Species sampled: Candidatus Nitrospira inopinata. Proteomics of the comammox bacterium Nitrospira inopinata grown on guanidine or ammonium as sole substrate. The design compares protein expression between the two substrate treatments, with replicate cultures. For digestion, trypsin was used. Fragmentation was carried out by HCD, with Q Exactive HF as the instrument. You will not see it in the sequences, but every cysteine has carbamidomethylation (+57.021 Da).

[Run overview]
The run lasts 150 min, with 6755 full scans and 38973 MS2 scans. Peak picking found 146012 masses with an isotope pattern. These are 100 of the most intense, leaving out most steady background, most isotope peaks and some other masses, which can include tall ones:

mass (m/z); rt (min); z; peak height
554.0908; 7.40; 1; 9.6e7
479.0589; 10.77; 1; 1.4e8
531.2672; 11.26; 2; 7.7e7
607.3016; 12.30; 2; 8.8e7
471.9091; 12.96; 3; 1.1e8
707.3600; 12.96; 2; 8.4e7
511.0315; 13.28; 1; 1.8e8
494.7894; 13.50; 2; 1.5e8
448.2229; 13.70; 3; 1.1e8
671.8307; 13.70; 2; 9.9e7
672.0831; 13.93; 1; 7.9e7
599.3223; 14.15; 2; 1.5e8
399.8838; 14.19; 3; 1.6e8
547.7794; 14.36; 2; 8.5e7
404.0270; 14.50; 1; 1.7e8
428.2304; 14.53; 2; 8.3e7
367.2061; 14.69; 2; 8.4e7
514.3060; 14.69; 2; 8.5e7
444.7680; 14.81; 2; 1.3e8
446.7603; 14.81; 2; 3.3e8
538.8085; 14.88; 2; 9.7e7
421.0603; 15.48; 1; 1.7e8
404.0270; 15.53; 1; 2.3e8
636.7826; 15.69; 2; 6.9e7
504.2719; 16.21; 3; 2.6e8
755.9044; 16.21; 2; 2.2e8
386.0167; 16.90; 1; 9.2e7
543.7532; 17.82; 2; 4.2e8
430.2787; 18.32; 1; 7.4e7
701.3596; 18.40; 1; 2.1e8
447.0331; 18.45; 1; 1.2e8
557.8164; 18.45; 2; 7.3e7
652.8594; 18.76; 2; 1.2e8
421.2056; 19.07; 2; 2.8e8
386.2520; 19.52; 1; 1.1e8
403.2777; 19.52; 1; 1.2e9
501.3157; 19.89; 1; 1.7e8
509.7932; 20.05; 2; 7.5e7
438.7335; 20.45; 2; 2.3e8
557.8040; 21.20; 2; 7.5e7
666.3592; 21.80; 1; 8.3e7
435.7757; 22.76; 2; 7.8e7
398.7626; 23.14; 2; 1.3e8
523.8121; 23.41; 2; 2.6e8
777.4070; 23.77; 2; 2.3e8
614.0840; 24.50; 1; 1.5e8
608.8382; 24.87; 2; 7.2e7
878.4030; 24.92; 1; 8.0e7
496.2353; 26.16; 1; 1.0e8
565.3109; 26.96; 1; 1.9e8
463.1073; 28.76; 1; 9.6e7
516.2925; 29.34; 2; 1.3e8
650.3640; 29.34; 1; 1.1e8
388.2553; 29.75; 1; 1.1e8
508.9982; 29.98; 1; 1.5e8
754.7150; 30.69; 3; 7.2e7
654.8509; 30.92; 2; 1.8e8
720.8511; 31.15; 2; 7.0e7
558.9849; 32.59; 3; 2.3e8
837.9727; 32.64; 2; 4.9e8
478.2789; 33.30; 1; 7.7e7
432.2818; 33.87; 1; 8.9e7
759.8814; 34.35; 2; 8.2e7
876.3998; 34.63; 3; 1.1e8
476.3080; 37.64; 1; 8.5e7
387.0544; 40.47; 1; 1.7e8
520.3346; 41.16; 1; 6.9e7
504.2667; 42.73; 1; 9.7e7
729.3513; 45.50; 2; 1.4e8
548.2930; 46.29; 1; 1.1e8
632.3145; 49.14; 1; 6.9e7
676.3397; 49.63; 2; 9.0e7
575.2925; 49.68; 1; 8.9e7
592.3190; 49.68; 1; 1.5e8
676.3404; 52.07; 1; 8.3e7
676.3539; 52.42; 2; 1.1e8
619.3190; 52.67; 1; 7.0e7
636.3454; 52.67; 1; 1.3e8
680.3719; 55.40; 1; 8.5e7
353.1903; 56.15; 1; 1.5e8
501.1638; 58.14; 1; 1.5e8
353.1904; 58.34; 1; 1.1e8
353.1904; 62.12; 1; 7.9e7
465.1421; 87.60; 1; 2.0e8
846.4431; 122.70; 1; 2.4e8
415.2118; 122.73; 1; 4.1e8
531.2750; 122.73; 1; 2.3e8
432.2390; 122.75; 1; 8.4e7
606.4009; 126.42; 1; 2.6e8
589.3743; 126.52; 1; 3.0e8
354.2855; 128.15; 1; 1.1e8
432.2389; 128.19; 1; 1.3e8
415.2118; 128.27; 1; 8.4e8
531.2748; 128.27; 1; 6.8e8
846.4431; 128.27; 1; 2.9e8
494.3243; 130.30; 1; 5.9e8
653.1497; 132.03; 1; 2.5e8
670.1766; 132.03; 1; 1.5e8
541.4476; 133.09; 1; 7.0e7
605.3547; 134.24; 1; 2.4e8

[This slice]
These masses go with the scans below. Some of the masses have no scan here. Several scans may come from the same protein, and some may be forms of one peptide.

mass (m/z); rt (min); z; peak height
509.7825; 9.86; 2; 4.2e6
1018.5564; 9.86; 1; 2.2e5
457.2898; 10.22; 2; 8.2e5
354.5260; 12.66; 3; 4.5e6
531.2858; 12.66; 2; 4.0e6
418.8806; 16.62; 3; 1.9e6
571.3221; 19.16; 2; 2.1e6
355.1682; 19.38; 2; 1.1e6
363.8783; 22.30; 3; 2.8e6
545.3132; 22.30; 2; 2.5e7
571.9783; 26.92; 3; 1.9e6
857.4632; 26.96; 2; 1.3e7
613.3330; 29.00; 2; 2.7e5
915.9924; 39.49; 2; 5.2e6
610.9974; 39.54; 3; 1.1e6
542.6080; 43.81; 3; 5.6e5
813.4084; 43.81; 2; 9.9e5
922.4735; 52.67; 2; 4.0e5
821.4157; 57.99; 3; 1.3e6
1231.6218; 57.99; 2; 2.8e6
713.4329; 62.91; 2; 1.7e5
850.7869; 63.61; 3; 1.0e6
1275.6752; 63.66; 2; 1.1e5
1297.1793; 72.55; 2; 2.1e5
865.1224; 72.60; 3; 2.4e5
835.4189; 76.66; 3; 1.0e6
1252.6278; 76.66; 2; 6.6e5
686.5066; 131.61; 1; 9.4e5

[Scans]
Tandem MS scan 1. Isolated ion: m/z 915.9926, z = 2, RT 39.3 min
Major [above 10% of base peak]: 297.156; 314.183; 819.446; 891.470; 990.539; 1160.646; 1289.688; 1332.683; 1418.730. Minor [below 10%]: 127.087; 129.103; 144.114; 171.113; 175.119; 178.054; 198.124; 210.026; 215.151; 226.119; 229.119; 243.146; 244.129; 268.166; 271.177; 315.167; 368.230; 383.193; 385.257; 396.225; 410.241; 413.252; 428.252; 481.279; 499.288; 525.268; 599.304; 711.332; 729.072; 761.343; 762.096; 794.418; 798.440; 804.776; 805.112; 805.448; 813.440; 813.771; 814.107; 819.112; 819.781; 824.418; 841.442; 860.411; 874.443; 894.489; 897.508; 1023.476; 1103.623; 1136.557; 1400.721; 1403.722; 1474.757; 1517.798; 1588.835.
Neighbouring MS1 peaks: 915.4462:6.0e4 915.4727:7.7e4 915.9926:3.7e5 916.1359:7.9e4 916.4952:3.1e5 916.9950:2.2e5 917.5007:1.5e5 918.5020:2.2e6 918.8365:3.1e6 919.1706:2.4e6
Top hit: LATAAAPVLYVSGEESPR
Match confidence: 90%
Lower-ranked matches: none in contention
Interpreted peaks:
175.119  y1
761.343  y7
860.411  y8
1023.476  y9
1136.557  y10
1332.683  y12
1403.722  y13
1474.757  y14
428.252  b5
499.288  b6
268.166  b3-H2O
410.241  b5-H2O
481.279  b6-H2O

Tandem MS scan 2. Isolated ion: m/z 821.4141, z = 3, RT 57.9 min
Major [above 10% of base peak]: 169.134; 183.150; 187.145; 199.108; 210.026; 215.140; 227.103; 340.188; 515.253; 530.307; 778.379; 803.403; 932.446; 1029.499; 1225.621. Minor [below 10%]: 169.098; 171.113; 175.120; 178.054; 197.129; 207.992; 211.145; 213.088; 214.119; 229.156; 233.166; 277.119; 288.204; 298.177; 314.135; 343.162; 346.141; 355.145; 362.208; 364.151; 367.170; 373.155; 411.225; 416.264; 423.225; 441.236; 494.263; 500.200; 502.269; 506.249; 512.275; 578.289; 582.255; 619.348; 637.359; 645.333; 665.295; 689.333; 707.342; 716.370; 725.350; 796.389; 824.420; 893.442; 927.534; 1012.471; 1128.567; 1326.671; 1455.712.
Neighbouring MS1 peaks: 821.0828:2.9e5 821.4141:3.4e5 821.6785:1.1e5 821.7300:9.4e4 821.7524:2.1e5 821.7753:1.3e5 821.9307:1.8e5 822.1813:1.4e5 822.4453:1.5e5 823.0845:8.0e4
Top hit: TIFESFAPIETPVPESADNQLR isolated at M+1
Match confidence: 99%
Lower-ranked matches: none in contention
Interpreted peaks:
175.120  y1
288.204  y2
416.264  y3
530.307  y4
645.333  y5
716.370  y6
803.403  y7
932.446  y8
1029.499  y9
515.253  y9(2+)
1128.567  y10
1225.621  y11
1326.671  y12
1455.712  y13
215.140  b2
362.208  b3
578.289  b5
725.350  b6
796.389  b7
893.442  b8
1012.471  y9-NH3
506.249  y9-H2O(2+)
824.420  y15-H2O(2+)
197.129  b2-H2O
707.342  b6-H2O
778.379  b7-H2O
187.145  a2
169.098  internal AP
171.113  internal TP-CO
183.150  internal PI-CO
199.108  internal TP
211.145  internal PI
227.103  internal PE
277.119  internal FE
298.177  internal TPV
314.135  internal PES
340.188  internal PIE
346.141  internal FES-H2O
364.151  internal FES
411.225  internal APIE
423.225  internal PVPE
441.236  internal PIET
500.200  internal PESAD
637.359  internal PIETPV

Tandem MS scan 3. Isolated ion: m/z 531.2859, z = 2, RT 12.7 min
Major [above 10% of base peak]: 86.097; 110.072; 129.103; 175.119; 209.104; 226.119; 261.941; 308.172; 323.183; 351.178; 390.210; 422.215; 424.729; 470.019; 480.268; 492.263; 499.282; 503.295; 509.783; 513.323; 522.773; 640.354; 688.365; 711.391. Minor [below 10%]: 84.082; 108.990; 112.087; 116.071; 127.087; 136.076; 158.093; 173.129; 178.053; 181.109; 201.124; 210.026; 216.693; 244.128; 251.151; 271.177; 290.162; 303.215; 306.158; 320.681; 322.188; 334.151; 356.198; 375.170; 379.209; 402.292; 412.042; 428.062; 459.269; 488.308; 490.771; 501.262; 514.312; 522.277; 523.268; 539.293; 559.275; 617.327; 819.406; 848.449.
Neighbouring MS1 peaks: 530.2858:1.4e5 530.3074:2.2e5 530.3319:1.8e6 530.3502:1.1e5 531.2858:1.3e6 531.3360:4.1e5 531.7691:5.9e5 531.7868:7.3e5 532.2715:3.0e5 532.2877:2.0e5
Top hit: [+43.0058]-GLHAHLSQR
Match confidence: 75%
Lower-ranked matches: none in contention
Interpreted peaks:
175.119  y1
390.210  y3
503.295  y4
640.354  y5
320.681  y5(2+)
711.391  y6
356.198  y6(2+)
848.449  y7
424.729  y7(2+)
351.178  b3
422.215  b4
559.275  b5
158.093  y1-NH3
323.183  a3
522.277  precursor-H2O(2+)
522.773  precursor-NH3(2+)
173.129  internal LS-CO
181.109  internal HA-CO
201.124  internal LS
209.104  internal HA
251.151  internal LH
322.188  internal LHA
86.097  imm(L/I)
110.072  imm(H)
112.087  imm(R-NH3)

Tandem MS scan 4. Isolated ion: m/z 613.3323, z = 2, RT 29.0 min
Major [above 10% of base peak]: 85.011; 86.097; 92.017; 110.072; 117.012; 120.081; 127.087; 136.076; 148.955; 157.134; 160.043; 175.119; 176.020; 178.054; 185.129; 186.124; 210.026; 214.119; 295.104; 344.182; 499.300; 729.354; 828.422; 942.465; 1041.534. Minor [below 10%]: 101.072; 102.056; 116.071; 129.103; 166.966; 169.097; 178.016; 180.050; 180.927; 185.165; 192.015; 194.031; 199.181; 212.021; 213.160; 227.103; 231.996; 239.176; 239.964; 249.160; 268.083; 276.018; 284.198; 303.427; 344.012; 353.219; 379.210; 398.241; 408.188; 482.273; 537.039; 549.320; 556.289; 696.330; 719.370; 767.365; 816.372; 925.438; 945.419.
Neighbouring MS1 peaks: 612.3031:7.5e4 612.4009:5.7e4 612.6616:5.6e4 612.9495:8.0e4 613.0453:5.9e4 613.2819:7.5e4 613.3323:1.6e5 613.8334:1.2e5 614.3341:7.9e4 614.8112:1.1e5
Top hit: AIVNVDDPAGVR
Match confidence: 99%
Lower-ranked matches: none in contention
Interpreted peaks:
175.119  y1
499.300  y5
729.354  y7
828.422  y8
942.465  y9
1041.534  y10
185.129  b2
284.198  b3
398.241  b4
482.273  y5-NH3
925.438  y9-NH3
157.134  a2
169.097  internal PA
185.165  internal IV-CO
186.124  internal VN-CO
213.160  internal IV
214.119  internal VN
86.097  imm(L/I)

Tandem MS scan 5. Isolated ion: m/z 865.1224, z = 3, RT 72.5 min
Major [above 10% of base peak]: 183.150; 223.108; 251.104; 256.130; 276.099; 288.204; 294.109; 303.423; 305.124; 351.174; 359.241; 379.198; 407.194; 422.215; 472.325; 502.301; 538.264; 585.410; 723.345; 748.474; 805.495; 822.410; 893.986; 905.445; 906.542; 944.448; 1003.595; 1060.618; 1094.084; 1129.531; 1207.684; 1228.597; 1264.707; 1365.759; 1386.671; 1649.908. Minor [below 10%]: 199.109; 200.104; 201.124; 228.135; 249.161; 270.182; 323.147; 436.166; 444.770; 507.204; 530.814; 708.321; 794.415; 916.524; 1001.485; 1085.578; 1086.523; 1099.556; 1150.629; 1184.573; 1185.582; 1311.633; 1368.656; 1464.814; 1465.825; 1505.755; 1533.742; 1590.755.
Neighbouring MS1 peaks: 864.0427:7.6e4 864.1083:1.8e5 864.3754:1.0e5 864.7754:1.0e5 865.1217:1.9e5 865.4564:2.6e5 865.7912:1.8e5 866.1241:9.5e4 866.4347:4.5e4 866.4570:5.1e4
Top hit: [+43.0058]-SYISDVVHGQVTGFGPTGYLLALR
Match confidence: 85%
Lower-ranked matches: none in contention
Interpreted peaks:
288.204  y2
359.241  y3
472.325  y4
585.410  y5
748.474  y6
805.495  y7
906.542  y8
1003.595  y9
502.301  y9(2+)
1060.618  y10
530.814  y10(2+)
1207.684  y11
1264.707  y12
1365.759  y13
1464.814  y14
1649.908  y16
893.986  y17(2+)
1094.084  y21(2+)
1150.629  y22(2+)
294.109  b2
407.194  b3
708.321  b6
944.448  b8
1129.531  b10
1228.597  b11
1386.671  b13
1533.742  b14
1590.755  b15
444.770  y8-H2O(2+)
1085.578  y21-NH3(2+)
276.099  b2-H2O
1311.633  b12-H2O
1368.656  b13-H2O
379.198  a3
199.109  internal PT
201.124  internal IS
228.135  internal QV
256.130  internal GPT
323.147  internal HGQ
422.215  internal VHGQ
1465.825  y14 isotope

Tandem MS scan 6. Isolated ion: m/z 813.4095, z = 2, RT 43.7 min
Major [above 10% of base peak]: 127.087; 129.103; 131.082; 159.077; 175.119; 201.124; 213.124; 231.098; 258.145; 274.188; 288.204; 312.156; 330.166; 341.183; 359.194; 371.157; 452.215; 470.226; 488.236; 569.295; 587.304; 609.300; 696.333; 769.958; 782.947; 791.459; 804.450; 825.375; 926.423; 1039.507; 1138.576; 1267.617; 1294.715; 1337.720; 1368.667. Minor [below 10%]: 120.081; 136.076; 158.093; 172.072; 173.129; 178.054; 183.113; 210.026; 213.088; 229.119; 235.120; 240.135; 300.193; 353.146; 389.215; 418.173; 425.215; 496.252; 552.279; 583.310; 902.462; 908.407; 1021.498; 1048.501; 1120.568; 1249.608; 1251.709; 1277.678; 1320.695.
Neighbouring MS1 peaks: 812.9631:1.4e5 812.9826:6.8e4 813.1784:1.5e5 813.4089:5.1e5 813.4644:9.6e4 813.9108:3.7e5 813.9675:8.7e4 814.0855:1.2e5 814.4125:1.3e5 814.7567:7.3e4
Top hit: SAVTEVLTESGYDVR
Match confidence: 99%
Lower-ranked matches: none in contention
Interpreted peaks:
175.119  y1
274.188  y2
389.215  y3
552.279  y4
609.300  y5
696.333  y6
825.375  y7
926.423  y8
1039.507  y9
1138.576  y10
1267.617  y11
1368.667  y12
159.077  b2
258.145  b3
359.194  b4
488.236  b5
587.304  b6
158.093  y1-NH3
908.407  y8-H2O
1021.498  y9-H2O
1120.568  y10-H2O
1249.608  y11-H2O
240.135  b3-H2O
341.183  b4-H2O
470.226  b5-H2O
569.295  b6-H2O
131.082  a2
173.129  internal VT-CO
183.113  internal VT-H2O
201.124  internal VT
213.088  internal TE-H2O
229.119  internal EV
231.098  internal TE
312.156  internal VTE-H2O
330.166  internal VTE
136.076  imm(Y)

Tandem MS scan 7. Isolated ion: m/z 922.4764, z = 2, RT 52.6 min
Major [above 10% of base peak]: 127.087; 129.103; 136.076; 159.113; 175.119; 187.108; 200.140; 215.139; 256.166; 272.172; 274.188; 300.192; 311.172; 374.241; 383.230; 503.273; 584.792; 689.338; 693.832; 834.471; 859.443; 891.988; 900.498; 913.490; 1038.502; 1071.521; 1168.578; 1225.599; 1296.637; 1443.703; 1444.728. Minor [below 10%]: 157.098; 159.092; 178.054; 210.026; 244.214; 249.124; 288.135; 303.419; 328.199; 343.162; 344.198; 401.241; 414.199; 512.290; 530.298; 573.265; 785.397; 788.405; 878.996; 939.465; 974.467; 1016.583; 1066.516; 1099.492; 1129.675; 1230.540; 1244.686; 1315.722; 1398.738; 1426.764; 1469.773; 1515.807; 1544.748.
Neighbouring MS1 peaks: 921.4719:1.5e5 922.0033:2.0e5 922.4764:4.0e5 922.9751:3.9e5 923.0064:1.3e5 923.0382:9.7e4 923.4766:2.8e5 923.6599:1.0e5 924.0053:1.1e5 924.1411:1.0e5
Top hit: SVLTFAGPPDAVGEAAWR
Match confidence: 99%
Lower-ranked matches: none in contention
Interpreted peaks:
175.119  y1
503.273  y4
689.338  y6
788.405  y7
859.443  y8
974.467  y9
1071.521  y10
1168.578  y11
584.792  y11(2+)
1225.599  y12
1296.637  y13
1443.703  y14
1544.748  y15
187.108  b2
300.192  b3
401.241  b4
383.230  b4-H2O
530.298  b5-H2O
159.113  a2
129.103  internal VG-CO
157.098  internal VG
215.139  internal LT
249.124  internal TF
343.162  internal DAVG
159.092  imm(W)

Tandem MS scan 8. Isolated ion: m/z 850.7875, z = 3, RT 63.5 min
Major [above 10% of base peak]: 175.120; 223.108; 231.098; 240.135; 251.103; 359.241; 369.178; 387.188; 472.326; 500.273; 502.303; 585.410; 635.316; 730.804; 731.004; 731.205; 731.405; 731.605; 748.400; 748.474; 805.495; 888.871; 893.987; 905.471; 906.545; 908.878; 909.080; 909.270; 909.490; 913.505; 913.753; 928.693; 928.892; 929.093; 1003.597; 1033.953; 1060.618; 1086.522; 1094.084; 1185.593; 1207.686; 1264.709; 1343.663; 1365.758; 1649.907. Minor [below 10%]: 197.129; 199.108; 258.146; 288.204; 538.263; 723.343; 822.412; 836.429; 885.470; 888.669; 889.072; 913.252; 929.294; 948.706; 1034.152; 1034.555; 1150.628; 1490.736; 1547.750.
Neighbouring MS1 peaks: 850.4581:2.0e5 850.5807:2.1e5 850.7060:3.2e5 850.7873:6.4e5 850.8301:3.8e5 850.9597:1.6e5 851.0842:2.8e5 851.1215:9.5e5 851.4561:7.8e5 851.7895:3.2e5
Relative to scan 5, the neutral mass is about 43.00 Da lighter. Shared peaks include that scan's y10, y11, y12, y13, y16, y17(2+), y21(2+) and y22(2+). Moved by the same mass: that scan's b2 to 251.103, b10 to 1086.522, b11 to 1185.593, b13 to 1343.663, b14 to 1490.736.
Top hit: SYISDVVHGQVTGFGPTGYLLALR
Match confidence: 99%
Lower-ranked matches: none in contention
Interpreted peaks:
175.120  y1
288.204  y2
359.241  y3
472.326  y4
585.410  y5
748.474  y6
805.495  y7
906.545  y8
1003.597  y9
502.303  y9(2+)
1060.618  y10
1207.686  y11
1264.709  y12
1365.758  y13
1649.907  y16
893.987  y17(2+)
1094.084  y21(2+)
1150.628  y22(2+)
251.103  b2
1086.522  b10
1185.593  b11
1343.663  b13
1490.736  b14
1547.750  b15
885.470  y17-NH3(2+)
635.316  b12-NH3(2+)
223.108  a2
199.108  internal PT
240.135  internal VTG-H2O
258.146  internal VTG

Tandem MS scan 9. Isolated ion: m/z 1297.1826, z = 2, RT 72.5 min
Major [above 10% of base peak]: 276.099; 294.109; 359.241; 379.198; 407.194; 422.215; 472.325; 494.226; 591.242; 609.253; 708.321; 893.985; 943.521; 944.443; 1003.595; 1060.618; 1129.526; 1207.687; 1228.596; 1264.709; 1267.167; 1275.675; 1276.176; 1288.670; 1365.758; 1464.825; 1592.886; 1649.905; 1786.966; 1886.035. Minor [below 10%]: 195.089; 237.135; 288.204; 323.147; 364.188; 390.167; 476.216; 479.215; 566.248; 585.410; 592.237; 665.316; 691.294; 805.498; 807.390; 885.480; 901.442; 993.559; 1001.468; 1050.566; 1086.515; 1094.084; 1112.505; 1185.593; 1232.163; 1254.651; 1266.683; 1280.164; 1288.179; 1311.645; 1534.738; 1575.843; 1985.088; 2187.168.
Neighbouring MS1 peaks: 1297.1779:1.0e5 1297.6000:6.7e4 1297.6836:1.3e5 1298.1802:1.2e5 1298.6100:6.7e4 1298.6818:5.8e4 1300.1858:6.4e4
Same neutral mass as scan 5, at another charge and at about the same time. Shared peaks include that scan's y10, y11, y12, y13, y14, y16, y17(2+) and y21(2+).
Top hit: [+43.0058]-SYISDVVHGQVTGFGPTGYLLALR
Match confidence: 90%
Lower-ranked matches: none in contention
Interpreted peaks:
288.204  y2
359.241  y3
472.325  y4
585.410  y5
805.498  y7
1003.595  y9
1060.618  y10
1207.687  y11
1264.709  y12
1365.758  y13
1464.825  y14
1592.886  y15
1649.905  y16
1786.966  y17
893.985  y17(2+)
1886.035  y18
943.521  y18(2+)
1985.088  y19
1050.566  y20(2+)
2187.168  y21
1094.084  y21(2+)
1232.163  y23(2+)
294.109  b2
407.194  b3
494.226  b4
609.253  b5
708.321  b6
807.390  b7
944.443  b8
1001.468  b9
1129.526  b10
1228.596  b11
1575.843  y15-NH3
885.480  y17-NH3(2+)
276.099  b2-H2O
476.216  b4-H2O
591.242  b5-H2O
1112.505  b10-NH3
1311.645  b12-H2O
379.198  a3
1288.179  precursor-H2O(2+)
1288.670  precursor-NH3(2+)
195.089  internal HG
237.135  internal VH
323.147  internal HGQ
364.188  internal YIS
422.215  internal VHGQ
479.215  internal YISD

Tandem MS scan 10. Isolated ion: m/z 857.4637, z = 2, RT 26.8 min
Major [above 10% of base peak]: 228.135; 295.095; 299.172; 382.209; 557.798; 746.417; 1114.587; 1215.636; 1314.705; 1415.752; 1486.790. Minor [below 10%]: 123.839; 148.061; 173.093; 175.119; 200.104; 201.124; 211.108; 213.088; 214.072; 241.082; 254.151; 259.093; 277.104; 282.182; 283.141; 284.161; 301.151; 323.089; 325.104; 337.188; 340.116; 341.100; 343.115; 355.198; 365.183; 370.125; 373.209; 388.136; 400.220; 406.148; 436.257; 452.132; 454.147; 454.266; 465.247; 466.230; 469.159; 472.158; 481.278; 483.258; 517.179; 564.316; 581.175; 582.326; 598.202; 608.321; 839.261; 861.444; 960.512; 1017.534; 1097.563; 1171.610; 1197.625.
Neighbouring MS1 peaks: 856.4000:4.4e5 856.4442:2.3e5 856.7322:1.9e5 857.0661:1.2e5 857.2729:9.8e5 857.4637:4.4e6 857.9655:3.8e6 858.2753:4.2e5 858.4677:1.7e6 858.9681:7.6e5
Top hit: VQATVTPGVDQTTQLR
Match confidence: 99%
Lower-ranked matches: none in contention
Interpreted peaks:
175.119  y1
746.417  y6
861.444  y7
960.512  y8
1017.534  y9
1114.587  y10
557.798  y10(2+)
1215.636  y11
608.321  y11(2+)
1314.705  y12
1415.752  y13
1486.790  y14
228.135  b2
299.172  b3
400.220  b4
1197.625  b12
1097.563  y10-NH3
211.108  b2-NH3
382.209  b4-H2O
481.278  b5-H2O
582.326  b6-H2O
173.093  internal AT
200.104  internal QA
201.124  internal TV
254.151  internal PGV
283.141  internal QAT-H2O
301.151  internal QAT
355.198  internal VTPG
373.209  internal ATVT

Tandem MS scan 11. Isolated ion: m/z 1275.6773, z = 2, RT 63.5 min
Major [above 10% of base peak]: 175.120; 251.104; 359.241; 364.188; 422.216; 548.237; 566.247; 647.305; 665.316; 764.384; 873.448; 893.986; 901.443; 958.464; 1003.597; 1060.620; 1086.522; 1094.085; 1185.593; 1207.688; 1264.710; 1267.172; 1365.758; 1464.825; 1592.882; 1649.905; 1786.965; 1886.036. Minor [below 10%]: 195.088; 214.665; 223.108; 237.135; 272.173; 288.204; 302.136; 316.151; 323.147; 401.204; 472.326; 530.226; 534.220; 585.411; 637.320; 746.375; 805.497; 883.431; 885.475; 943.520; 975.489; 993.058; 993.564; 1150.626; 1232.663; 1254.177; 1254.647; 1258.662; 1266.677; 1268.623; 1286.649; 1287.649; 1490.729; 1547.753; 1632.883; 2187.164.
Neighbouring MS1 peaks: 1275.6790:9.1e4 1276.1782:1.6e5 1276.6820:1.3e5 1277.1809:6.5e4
Same neutral mass as scan 8, at another charge and at about the same time. Recurring here: that scan's y10, y11, y12, y13, y16, y17(2+), y21(2+) and y22(2+).
Top hit: SYISDVVHGQVTGFGPTGYLLALR
Match confidence: 99%
Lower-ranked matches: none in contention
Interpreted peaks:
175.120  y1
288.204  y2
359.241  y3
472.326  y4
585.411  y5
805.497  y7
1003.597  y9
1060.620  y10
1207.688  y11
1264.710  y12
1365.758  y13
1464.825  y14
1592.882  y15
1649.905  y16
1786.965  y17
893.986  y17(2+)
1886.036  y18
943.520  y18(2+)
993.058  y19(2+)
2187.164  y21
1094.085  y21(2+)
1150.626  y22(2+)
251.104  b2
364.188  b3
566.247  b5
665.316  b6
764.384  b7
901.443  b8
958.464  b9
1086.522  b10
1185.593  b11
1286.649  b12
1490.729  b14
1547.753  b15
1632.883  y16-NH3
885.475  y17-NH3(2+)
548.237  b5-H2O
647.305  b6-H2O
746.375  b7-H2O
883.431  b8-H2O
1268.623  b12-H2O
223.108  a2
637.320  a6
873.448  a8
1266.677  precursor-H2O(2+)
1267.172  precursor-NH3(2+)
195.088  internal HG
237.135  internal VH
302.136  internal SDV
316.151  internal ISD
323.147  internal HGQ
401.204  internal SDVV
422.216  internal VHGQ
993.564  y19(2+) isotope
1287.649  b12 isotope

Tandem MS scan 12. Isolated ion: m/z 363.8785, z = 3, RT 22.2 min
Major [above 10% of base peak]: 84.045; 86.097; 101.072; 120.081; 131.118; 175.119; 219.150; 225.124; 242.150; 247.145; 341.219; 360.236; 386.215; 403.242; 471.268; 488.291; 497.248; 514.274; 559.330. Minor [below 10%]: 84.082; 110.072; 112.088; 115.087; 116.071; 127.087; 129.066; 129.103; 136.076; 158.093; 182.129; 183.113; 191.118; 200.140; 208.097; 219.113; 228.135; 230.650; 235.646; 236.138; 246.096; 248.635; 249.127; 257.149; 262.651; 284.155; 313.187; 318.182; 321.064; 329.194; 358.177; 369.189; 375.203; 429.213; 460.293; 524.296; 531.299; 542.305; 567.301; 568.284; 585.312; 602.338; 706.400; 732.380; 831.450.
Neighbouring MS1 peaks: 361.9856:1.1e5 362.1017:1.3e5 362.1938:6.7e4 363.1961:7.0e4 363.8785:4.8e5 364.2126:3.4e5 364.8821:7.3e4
Top hit: LQVFAQGK[+43.0058]R
Match confidence: 90%
Lower-ranked matches: none in contention
Interpreted peaks:
175.119  y1
403.242  y3
531.299  y4
602.338  y5
375.203  y6(2+)
242.150  b2
341.219  b3
488.291  b4
559.330  b5
158.093  y1-NH3
329.194  y2-NH3
386.215  y3-NH3
514.274  y4-NH3
585.312  y5-NH3
732.380  y6-NH3
831.450  y7-NH3
225.124  b2-NH3
460.293  a4
191.118  internal FA-CO
200.140  internal QV-CO
219.113  internal FA
219.150  internal VF-CO
228.135  internal QV
247.145  internal VF
318.182  internal VFA
84.045  imm(Q-NH3)
86.097  imm(L/I)
101.072  imm(Q)
112.088  imm(R-NH3)
120.081  imm(F)

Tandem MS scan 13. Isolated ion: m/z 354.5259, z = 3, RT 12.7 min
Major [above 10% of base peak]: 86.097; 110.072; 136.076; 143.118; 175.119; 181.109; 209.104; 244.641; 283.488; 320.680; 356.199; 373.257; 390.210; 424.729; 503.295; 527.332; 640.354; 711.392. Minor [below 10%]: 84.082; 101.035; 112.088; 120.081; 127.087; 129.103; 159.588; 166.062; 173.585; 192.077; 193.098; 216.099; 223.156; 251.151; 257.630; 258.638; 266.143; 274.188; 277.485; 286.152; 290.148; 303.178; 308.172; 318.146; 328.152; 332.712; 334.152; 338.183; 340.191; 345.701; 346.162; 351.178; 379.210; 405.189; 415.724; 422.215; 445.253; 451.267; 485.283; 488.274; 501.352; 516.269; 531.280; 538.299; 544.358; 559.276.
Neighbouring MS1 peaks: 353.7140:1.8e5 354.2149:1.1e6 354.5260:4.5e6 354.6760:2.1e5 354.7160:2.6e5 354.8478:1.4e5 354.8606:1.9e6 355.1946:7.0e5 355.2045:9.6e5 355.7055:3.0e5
Top hit: [+43.0058]-GLHAHLSQR
Match confidence: 80%
Lower-ranked matches: none in contention
Interpreted peaks:
175.119  y1
303.178  y2
390.210  y3
503.295  y4
640.354  y5
320.680  y5(2+)
711.392  y6
356.199  y6(2+)
424.729  y7(2+)
283.488  y7(3+)
101.035  b1
351.178  b3
422.215  b4
559.276  b5
286.152  y2-NH3
485.283  y4-H2O
415.724  y7-H2O(2+)
531.280  a5
181.109  internal HA-CO
209.104  internal HA
216.099  internal SQ
223.156  internal LH-CO
251.151  internal LH
338.183  internal HLS
346.162  internal HAH
86.097  imm(L/I)
110.072  imm(H)
112.088  imm(R-NH3)

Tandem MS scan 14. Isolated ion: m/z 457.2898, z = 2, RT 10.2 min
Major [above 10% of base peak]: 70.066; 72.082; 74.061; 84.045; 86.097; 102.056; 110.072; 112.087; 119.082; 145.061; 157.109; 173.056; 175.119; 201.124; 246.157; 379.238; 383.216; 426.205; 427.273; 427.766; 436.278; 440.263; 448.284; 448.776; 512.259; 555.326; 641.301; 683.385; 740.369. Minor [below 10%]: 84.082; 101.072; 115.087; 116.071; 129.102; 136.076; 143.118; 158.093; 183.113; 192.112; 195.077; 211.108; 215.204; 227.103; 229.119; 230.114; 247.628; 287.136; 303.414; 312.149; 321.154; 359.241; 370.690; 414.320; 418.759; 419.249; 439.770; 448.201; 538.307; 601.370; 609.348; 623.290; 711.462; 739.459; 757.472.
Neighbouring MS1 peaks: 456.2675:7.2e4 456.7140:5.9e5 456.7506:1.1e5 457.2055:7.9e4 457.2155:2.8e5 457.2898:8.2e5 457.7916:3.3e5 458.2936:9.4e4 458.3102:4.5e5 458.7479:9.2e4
Top hit: RRLEAIR
Match confidence: 85%
Lower-ranked matches: none in contention
Interpreted peaks:
175.119  y1
359.241  y3
601.370  y5
757.472  y6
379.238  y6(2+)
739.459  b6
157.109  y1-H2O
158.093  y1-NH3
538.307  b4-NH3
609.348  b5-NH3
711.462  a6
448.284  precursor-H2O(2+)
448.776  precursor-NH3(2+)
84.045  imm(E-H2O)
86.097  imm(L/I)
102.056  imm(E)
112.087  imm(R-NH3)

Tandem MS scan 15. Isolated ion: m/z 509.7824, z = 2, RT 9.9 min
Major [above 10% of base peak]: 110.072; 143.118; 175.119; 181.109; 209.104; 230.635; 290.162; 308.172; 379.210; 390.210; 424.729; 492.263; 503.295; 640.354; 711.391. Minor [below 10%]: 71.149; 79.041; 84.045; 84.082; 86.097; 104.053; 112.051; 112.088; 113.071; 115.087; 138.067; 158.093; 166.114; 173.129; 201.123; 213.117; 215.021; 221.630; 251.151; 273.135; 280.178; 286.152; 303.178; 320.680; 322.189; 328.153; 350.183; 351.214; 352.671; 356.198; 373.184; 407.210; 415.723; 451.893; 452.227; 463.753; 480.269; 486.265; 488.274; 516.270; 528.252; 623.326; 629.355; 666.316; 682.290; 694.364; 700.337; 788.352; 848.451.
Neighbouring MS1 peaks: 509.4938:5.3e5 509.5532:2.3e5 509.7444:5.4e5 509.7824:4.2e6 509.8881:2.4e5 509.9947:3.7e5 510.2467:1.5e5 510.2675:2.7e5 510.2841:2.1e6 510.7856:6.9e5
Top hit: GLHAHLSQR
Match confidence: 99%
Lower-ranked matches: none in contention
Interpreted peaks:
175.119  y1
303.178  y2
390.210  y3
503.295  y4
640.354  y5
320.680  y5(2+)
711.391  y6
356.198  y6(2+)
848.451  y7
424.729  y7(2+)
308.172  b3
379.210  b4
516.270  b5
629.355  b6
158.093  y1-NH3
286.152  y2-NH3
373.184  y3-NH3
486.265  y4-NH3
623.326  y5-NH3
694.364  y6-NH3
415.723  y7-H2O(2+)
290.162  b3-H2O
143.118  a2
280.178  a3
351.214  a4
488.274  a5
173.129  internal LS-CO
181.109  internal HA-CO
201.123  internal LS
209.104  internal HA
251.151  internal LH
322.189  internal LHA
84.045  imm(Q-NH3)
86.097  imm(L/I)
110.072  imm(H)
112.088  imm(R-NH3)

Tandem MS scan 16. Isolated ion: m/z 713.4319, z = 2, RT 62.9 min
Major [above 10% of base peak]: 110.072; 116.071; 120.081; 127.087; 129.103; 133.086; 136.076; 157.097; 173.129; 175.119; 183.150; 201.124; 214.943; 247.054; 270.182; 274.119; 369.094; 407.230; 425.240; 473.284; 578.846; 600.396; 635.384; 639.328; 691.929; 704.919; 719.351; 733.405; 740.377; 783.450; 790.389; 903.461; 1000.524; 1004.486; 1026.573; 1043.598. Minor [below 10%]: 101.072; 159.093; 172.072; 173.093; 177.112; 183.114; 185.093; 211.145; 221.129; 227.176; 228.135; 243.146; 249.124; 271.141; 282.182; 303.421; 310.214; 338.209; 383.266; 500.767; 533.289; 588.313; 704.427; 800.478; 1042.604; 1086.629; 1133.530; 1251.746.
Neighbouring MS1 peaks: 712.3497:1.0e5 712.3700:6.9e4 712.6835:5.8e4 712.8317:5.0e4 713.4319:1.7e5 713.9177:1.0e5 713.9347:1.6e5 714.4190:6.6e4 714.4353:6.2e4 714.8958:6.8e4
Top hit: [+43.0058]-LLLGSVAEGVLRR
Match confidence: 85%
Lower-ranked matches: none in contention
Interpreted peaks:
175.119  y1
600.396  y5
800.478  y7
1043.598  y10
578.846  y11(2+)
635.384  y12(2+)
157.097  b1
270.182  b2
383.266  b3
1251.746  b12
783.450  y7-NH3
1026.573  y10-NH3
129.103  a1
704.427  precursor-H2O(2+)
704.919  precursor-NH3(2+)

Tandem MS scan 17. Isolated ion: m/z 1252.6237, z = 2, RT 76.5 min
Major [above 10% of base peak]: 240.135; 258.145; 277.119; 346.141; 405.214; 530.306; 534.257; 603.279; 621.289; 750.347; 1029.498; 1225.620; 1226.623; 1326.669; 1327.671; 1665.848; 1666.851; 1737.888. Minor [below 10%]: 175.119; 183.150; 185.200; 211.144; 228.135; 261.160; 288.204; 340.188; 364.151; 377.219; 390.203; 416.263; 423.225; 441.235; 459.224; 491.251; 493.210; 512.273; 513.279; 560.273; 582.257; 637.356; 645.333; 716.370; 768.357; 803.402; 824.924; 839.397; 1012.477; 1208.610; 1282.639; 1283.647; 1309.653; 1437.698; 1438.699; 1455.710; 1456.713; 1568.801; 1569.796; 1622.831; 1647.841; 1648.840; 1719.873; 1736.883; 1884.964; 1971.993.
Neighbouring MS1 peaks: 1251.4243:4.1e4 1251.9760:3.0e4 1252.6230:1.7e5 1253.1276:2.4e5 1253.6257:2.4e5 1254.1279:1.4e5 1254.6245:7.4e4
Top hit: [+43.0058]-TIFESFAPIETPVPESADNQLR
Match confidence: 90%
Lower-ranked matches: none in contention
Interpreted peaks:
175.119  y1
288.204  y2
416.263  y3
530.306  y4
645.333  y5
716.370  y6
803.402  y7
1029.498  y9
1225.620  y11
1326.669  y12
1455.710  y13
1568.801  y14
1665.848  y15
1736.883  y16
258.145  b2
405.214  b3
534.257  b4
621.289  b5
768.357  b6
839.397  b7
513.279  y4-NH3
1012.477  y9-NH3
1437.698  y13-H2O
1647.841  y15-H2O
1719.873  y16-NH3
240.135  b2-H2O
603.279  b5-H2O
750.347  b6-H2O
377.219  a3
183.150  internal PI-CO
211.144  internal PI
261.160  internal IF
277.119  internal FE
340.188  internal PIE
346.141  internal FES-H2O
364.151  internal FES
390.203  internal IFE
423.225  internal PVPE
441.235  internal PIET
637.356  internal PIETPV
1226.623  y11 isotope
1327.671  y12 isotope
1438.699  y13-H2O isotope
1456.713  y13 isotope
1569.796  y14 isotope

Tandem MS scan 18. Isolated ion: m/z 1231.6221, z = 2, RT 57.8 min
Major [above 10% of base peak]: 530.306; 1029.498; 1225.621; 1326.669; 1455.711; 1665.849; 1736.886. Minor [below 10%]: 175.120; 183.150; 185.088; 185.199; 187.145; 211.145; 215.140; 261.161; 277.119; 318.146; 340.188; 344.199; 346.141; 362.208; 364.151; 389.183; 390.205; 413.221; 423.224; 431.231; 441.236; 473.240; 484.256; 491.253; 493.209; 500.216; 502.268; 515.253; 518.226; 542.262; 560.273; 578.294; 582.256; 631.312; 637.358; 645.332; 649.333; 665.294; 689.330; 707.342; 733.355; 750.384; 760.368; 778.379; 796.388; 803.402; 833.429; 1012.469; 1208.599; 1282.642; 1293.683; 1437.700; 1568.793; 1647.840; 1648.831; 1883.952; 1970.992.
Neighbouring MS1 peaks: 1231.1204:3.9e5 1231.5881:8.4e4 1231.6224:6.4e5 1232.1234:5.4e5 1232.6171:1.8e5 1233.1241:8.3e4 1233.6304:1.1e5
Top hit: TIFESFAPIETPVPESADNQLR isolated at M+1
Match confidence: 99%
Lower-ranked matches: none in contention
Interpreted peaks:
175.120  y1
530.306  y4
645.332  y5
803.402  y7
1029.498  y9
1225.621  y11
1326.669  y12
1455.711  y13
1568.793  y14
1665.849  y15
833.429  y15(2+)
1736.886  y16
1883.952  y17
1970.992  y18
215.140  b2
362.208  b3
491.253  b4
796.388  b7
1012.469  y9-NH3
1208.599  y11-NH3
1437.700  y13-H2O
1647.840  y15-H2O
1648.831  y15-NH3
344.199  b3-H2O
473.240  b4-H2O
560.273  b5-H2O
707.342  b6-H2O
778.379  b7-H2O
187.145  a2
183.150  internal PI-CO
211.145  internal PI
261.161  internal IF
277.119  internal FE
340.188  internal PIE
346.141  internal FES-H2O
364.151  internal FES
390.205  internal IFE
423.224  internal PVPE
441.236  internal PIET
637.358  internal PIETPV

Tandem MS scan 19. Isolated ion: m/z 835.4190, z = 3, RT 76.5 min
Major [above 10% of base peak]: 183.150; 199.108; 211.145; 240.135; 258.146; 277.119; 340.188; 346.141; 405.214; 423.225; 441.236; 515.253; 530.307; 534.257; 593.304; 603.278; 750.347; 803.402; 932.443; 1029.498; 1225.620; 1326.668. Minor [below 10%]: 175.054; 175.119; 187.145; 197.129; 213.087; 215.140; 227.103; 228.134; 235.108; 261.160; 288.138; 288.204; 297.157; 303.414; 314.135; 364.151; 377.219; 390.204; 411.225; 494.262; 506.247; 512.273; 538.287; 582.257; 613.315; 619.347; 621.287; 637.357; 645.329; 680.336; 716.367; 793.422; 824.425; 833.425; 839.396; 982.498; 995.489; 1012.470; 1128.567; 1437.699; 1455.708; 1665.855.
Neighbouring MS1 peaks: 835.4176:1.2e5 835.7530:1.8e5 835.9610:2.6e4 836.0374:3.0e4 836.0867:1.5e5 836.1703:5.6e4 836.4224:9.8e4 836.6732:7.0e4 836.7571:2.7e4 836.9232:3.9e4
The same neutral mass as scan 17, in a different charge state and at about the same time. Recurring here: scan 17's y5, y6, y7, y9, y11, y12, y13 and y15.
Top hit: [+43.0058]-TIFESFAPIETPVPESADNQLR
Match confidence: 90%
Lower-ranked matches: none in contention
Interpreted peaks:
175.119  y1
288.204  y2
530.307  y4
645.329  y5
716.367  y6
803.402  y7
932.443  y8
1029.498  y9
515.253  y9(2+)
1128.567  y10
1225.620  y11
613.315  y11(2+)
1326.668  y12
1455.708  y13
1665.855  y15
833.425  y15(2+)
258.146  b2
405.214  b3
534.257  b4
621.287  b5
839.396  b7
1012.470  y9-NH3
506.247  y9-H2O(2+)
1437.699  y13-H2O
824.425  y15-H2O(2+)
240.135  b2-H2O
603.278  b5-H2O
750.347  b6-H2O
377.219  a3
183.150  internal PI-CO
197.129  internal PV
199.108  internal TP
211.145  internal PI
227.103  internal PE
235.108  internal SF
261.160  internal IF
277.119  internal FE
314.135  internal PES
340.188  internal PIE
346.141  internal FES-H2O
364.151  internal FES
390.204  internal IFE
411.225  internal APIE
423.225  internal PVPE
441.236  internal PIET
538.287  internal PIETP
637.357  internal PIETPV

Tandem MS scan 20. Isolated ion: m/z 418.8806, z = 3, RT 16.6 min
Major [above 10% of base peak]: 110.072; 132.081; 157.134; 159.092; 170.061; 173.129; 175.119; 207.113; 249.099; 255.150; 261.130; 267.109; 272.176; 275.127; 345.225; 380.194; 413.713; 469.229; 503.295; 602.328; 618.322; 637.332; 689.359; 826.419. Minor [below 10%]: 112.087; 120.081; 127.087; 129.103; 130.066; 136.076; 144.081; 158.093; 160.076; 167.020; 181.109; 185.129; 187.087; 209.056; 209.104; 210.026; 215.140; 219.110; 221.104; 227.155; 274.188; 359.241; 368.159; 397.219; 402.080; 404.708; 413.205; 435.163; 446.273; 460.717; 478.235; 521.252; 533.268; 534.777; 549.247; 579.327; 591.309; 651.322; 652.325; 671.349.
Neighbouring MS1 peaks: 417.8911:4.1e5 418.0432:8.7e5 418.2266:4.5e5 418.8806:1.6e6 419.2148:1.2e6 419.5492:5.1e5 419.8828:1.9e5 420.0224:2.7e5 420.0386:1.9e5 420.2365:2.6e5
Top hit: WIEHADGTAVR
Match confidence: 99%
Lower-ranked matches: none in contention
Interpreted peaks:
175.119  y1
274.188  y2
345.225  y3
446.273  y4
503.295  y5
618.322  y6
689.359  y7
826.419  y8
413.713  y8(2+)
478.235  y9(2+)
534.777  y10(2+)
158.093  y1-NH3
671.349  y7-H2O
404.708  y8-H2O(2+)
469.229  y9-H2O(2+)
272.176  a2
413.205  precursor-NH3(3+)
181.109  internal HA-CO
209.104  internal HA
249.099  internal EH-H2O
267.109  internal EH
380.194  internal IEH
110.072  imm(H)
112.087  imm(R-NH3)
159.092  imm(W)

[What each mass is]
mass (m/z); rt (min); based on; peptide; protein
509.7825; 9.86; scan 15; GLHAHLSQR; aroQ
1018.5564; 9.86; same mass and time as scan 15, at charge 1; GLHAHLSQR; aroQ
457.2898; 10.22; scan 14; RRLEAIR; Formimidoyltransferase-cyclodeaminase (A0A0S4KTG6)
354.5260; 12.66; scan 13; [+43.0058]-GLHAHLSQR (uncertain); aroQ, if the peptide is right
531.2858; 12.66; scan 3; [+43.0058]-GLHAHLSQR (uncertain); aroQ, if the peptide is right
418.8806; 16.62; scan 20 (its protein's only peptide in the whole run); WIEHADGTAVR; DUF2490 domain-containing protein (A0A0S4KRM0) (rests on one peptide)
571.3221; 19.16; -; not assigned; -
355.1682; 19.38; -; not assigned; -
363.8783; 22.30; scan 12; LQVFAQGK[+43.0058]R; Uncharacterized protein (A0A0S4KXT7)
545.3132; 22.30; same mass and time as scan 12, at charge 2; LQVFAQGK[+43.0058]R; Uncharacterized protein (A0A0S4KXT7)
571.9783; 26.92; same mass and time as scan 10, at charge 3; VQATVTPGVDQTTQLR; Uncharacterized protein (A0A0S4KXT7)
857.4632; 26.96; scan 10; VQATVTPGVDQTTQLR; Uncharacterized protein (A0A0S4KXT7)
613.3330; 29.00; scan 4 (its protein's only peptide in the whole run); AIVNVDDPAGVR; murE (rests on one peptide)
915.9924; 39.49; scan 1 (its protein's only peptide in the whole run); LATAAAPVLYVSGEESPR; radA (rests on one peptide)
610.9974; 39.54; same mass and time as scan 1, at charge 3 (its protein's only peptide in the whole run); LATAAAPVLYVSGEESPR; radA (rests on one peptide)
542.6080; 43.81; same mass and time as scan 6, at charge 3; SAVTEVLTESGYDVR; Uncharacterized protein (A0A0S4KXT7)
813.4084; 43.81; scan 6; SAVTEVLTESGYDVR; Uncharacterized protein (A0A0S4KXT7)
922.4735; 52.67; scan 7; SVLTFAGPPDAVGEAAWR; Formimidoyltransferase-cyclodeaminase (A0A0S4KTG6)
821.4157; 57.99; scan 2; TIFESFAPIETPVPESADNQLR isolated at M+1; Uncharacterized protein (A0A0S4KXT7)
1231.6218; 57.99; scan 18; TIFESFAPIETPVPESADNQLR isolated at M+1; Uncharacterized protein (A0A0S4KXT7)
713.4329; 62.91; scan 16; [+43.0058]-LLLGSVAEGVLRR; Putative Universal stress protein (A0A0S4KMJ7)
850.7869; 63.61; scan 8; SYISDVVHGQVTGFGPTGYLLALR; aroQ
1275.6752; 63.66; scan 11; SYISDVVHGQVTGFGPTGYLLALR; aroQ
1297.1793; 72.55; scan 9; [+43.0058]-SYISDVVHGQVTGFGPTGYLLALR; aroQ
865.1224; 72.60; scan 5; [+43.0058]-SYISDVVHGQVTGFGPTGYLLALR; aroQ
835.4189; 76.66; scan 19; [+43.0058]-TIFESFAPIETPVPESADNQLR; Uncharacterized protein (A0A0S4KXT7)
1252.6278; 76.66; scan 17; [+43.0058]-TIFESFAPIETPVPESADNQLR; Uncharacterized protein (A0A0S4KXT7)
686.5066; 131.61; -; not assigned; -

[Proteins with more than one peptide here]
- Scans 2, 6, 10, 12, 17, 18 and 19: 4 peptides of Uncharacterized protein (NITINOP_3201, A0A0S4KXT7, Candidatus Nitrospira). These scans cover residues 43-57 and 90-136 of its 158 residues.
- Scans 5, 8, 9, 11 and 15: 2 peptides of 3-dehydroquinate dehydratase (aroQ, A0A0S4KWZ7, Candidatus Nitrospira). These scans cover residues 114-146 of its 158 residues. Scans 3 and 13 may belong here too.
- Scans 7 and 14: 2 peptides of Formimidoyltransferase-cyclodeaminase (NITINOP_1642, A0A0S4KTG6, Candidatus Nitrospira). These scans cover residues 47-64 and 136-142 of its 493 residues.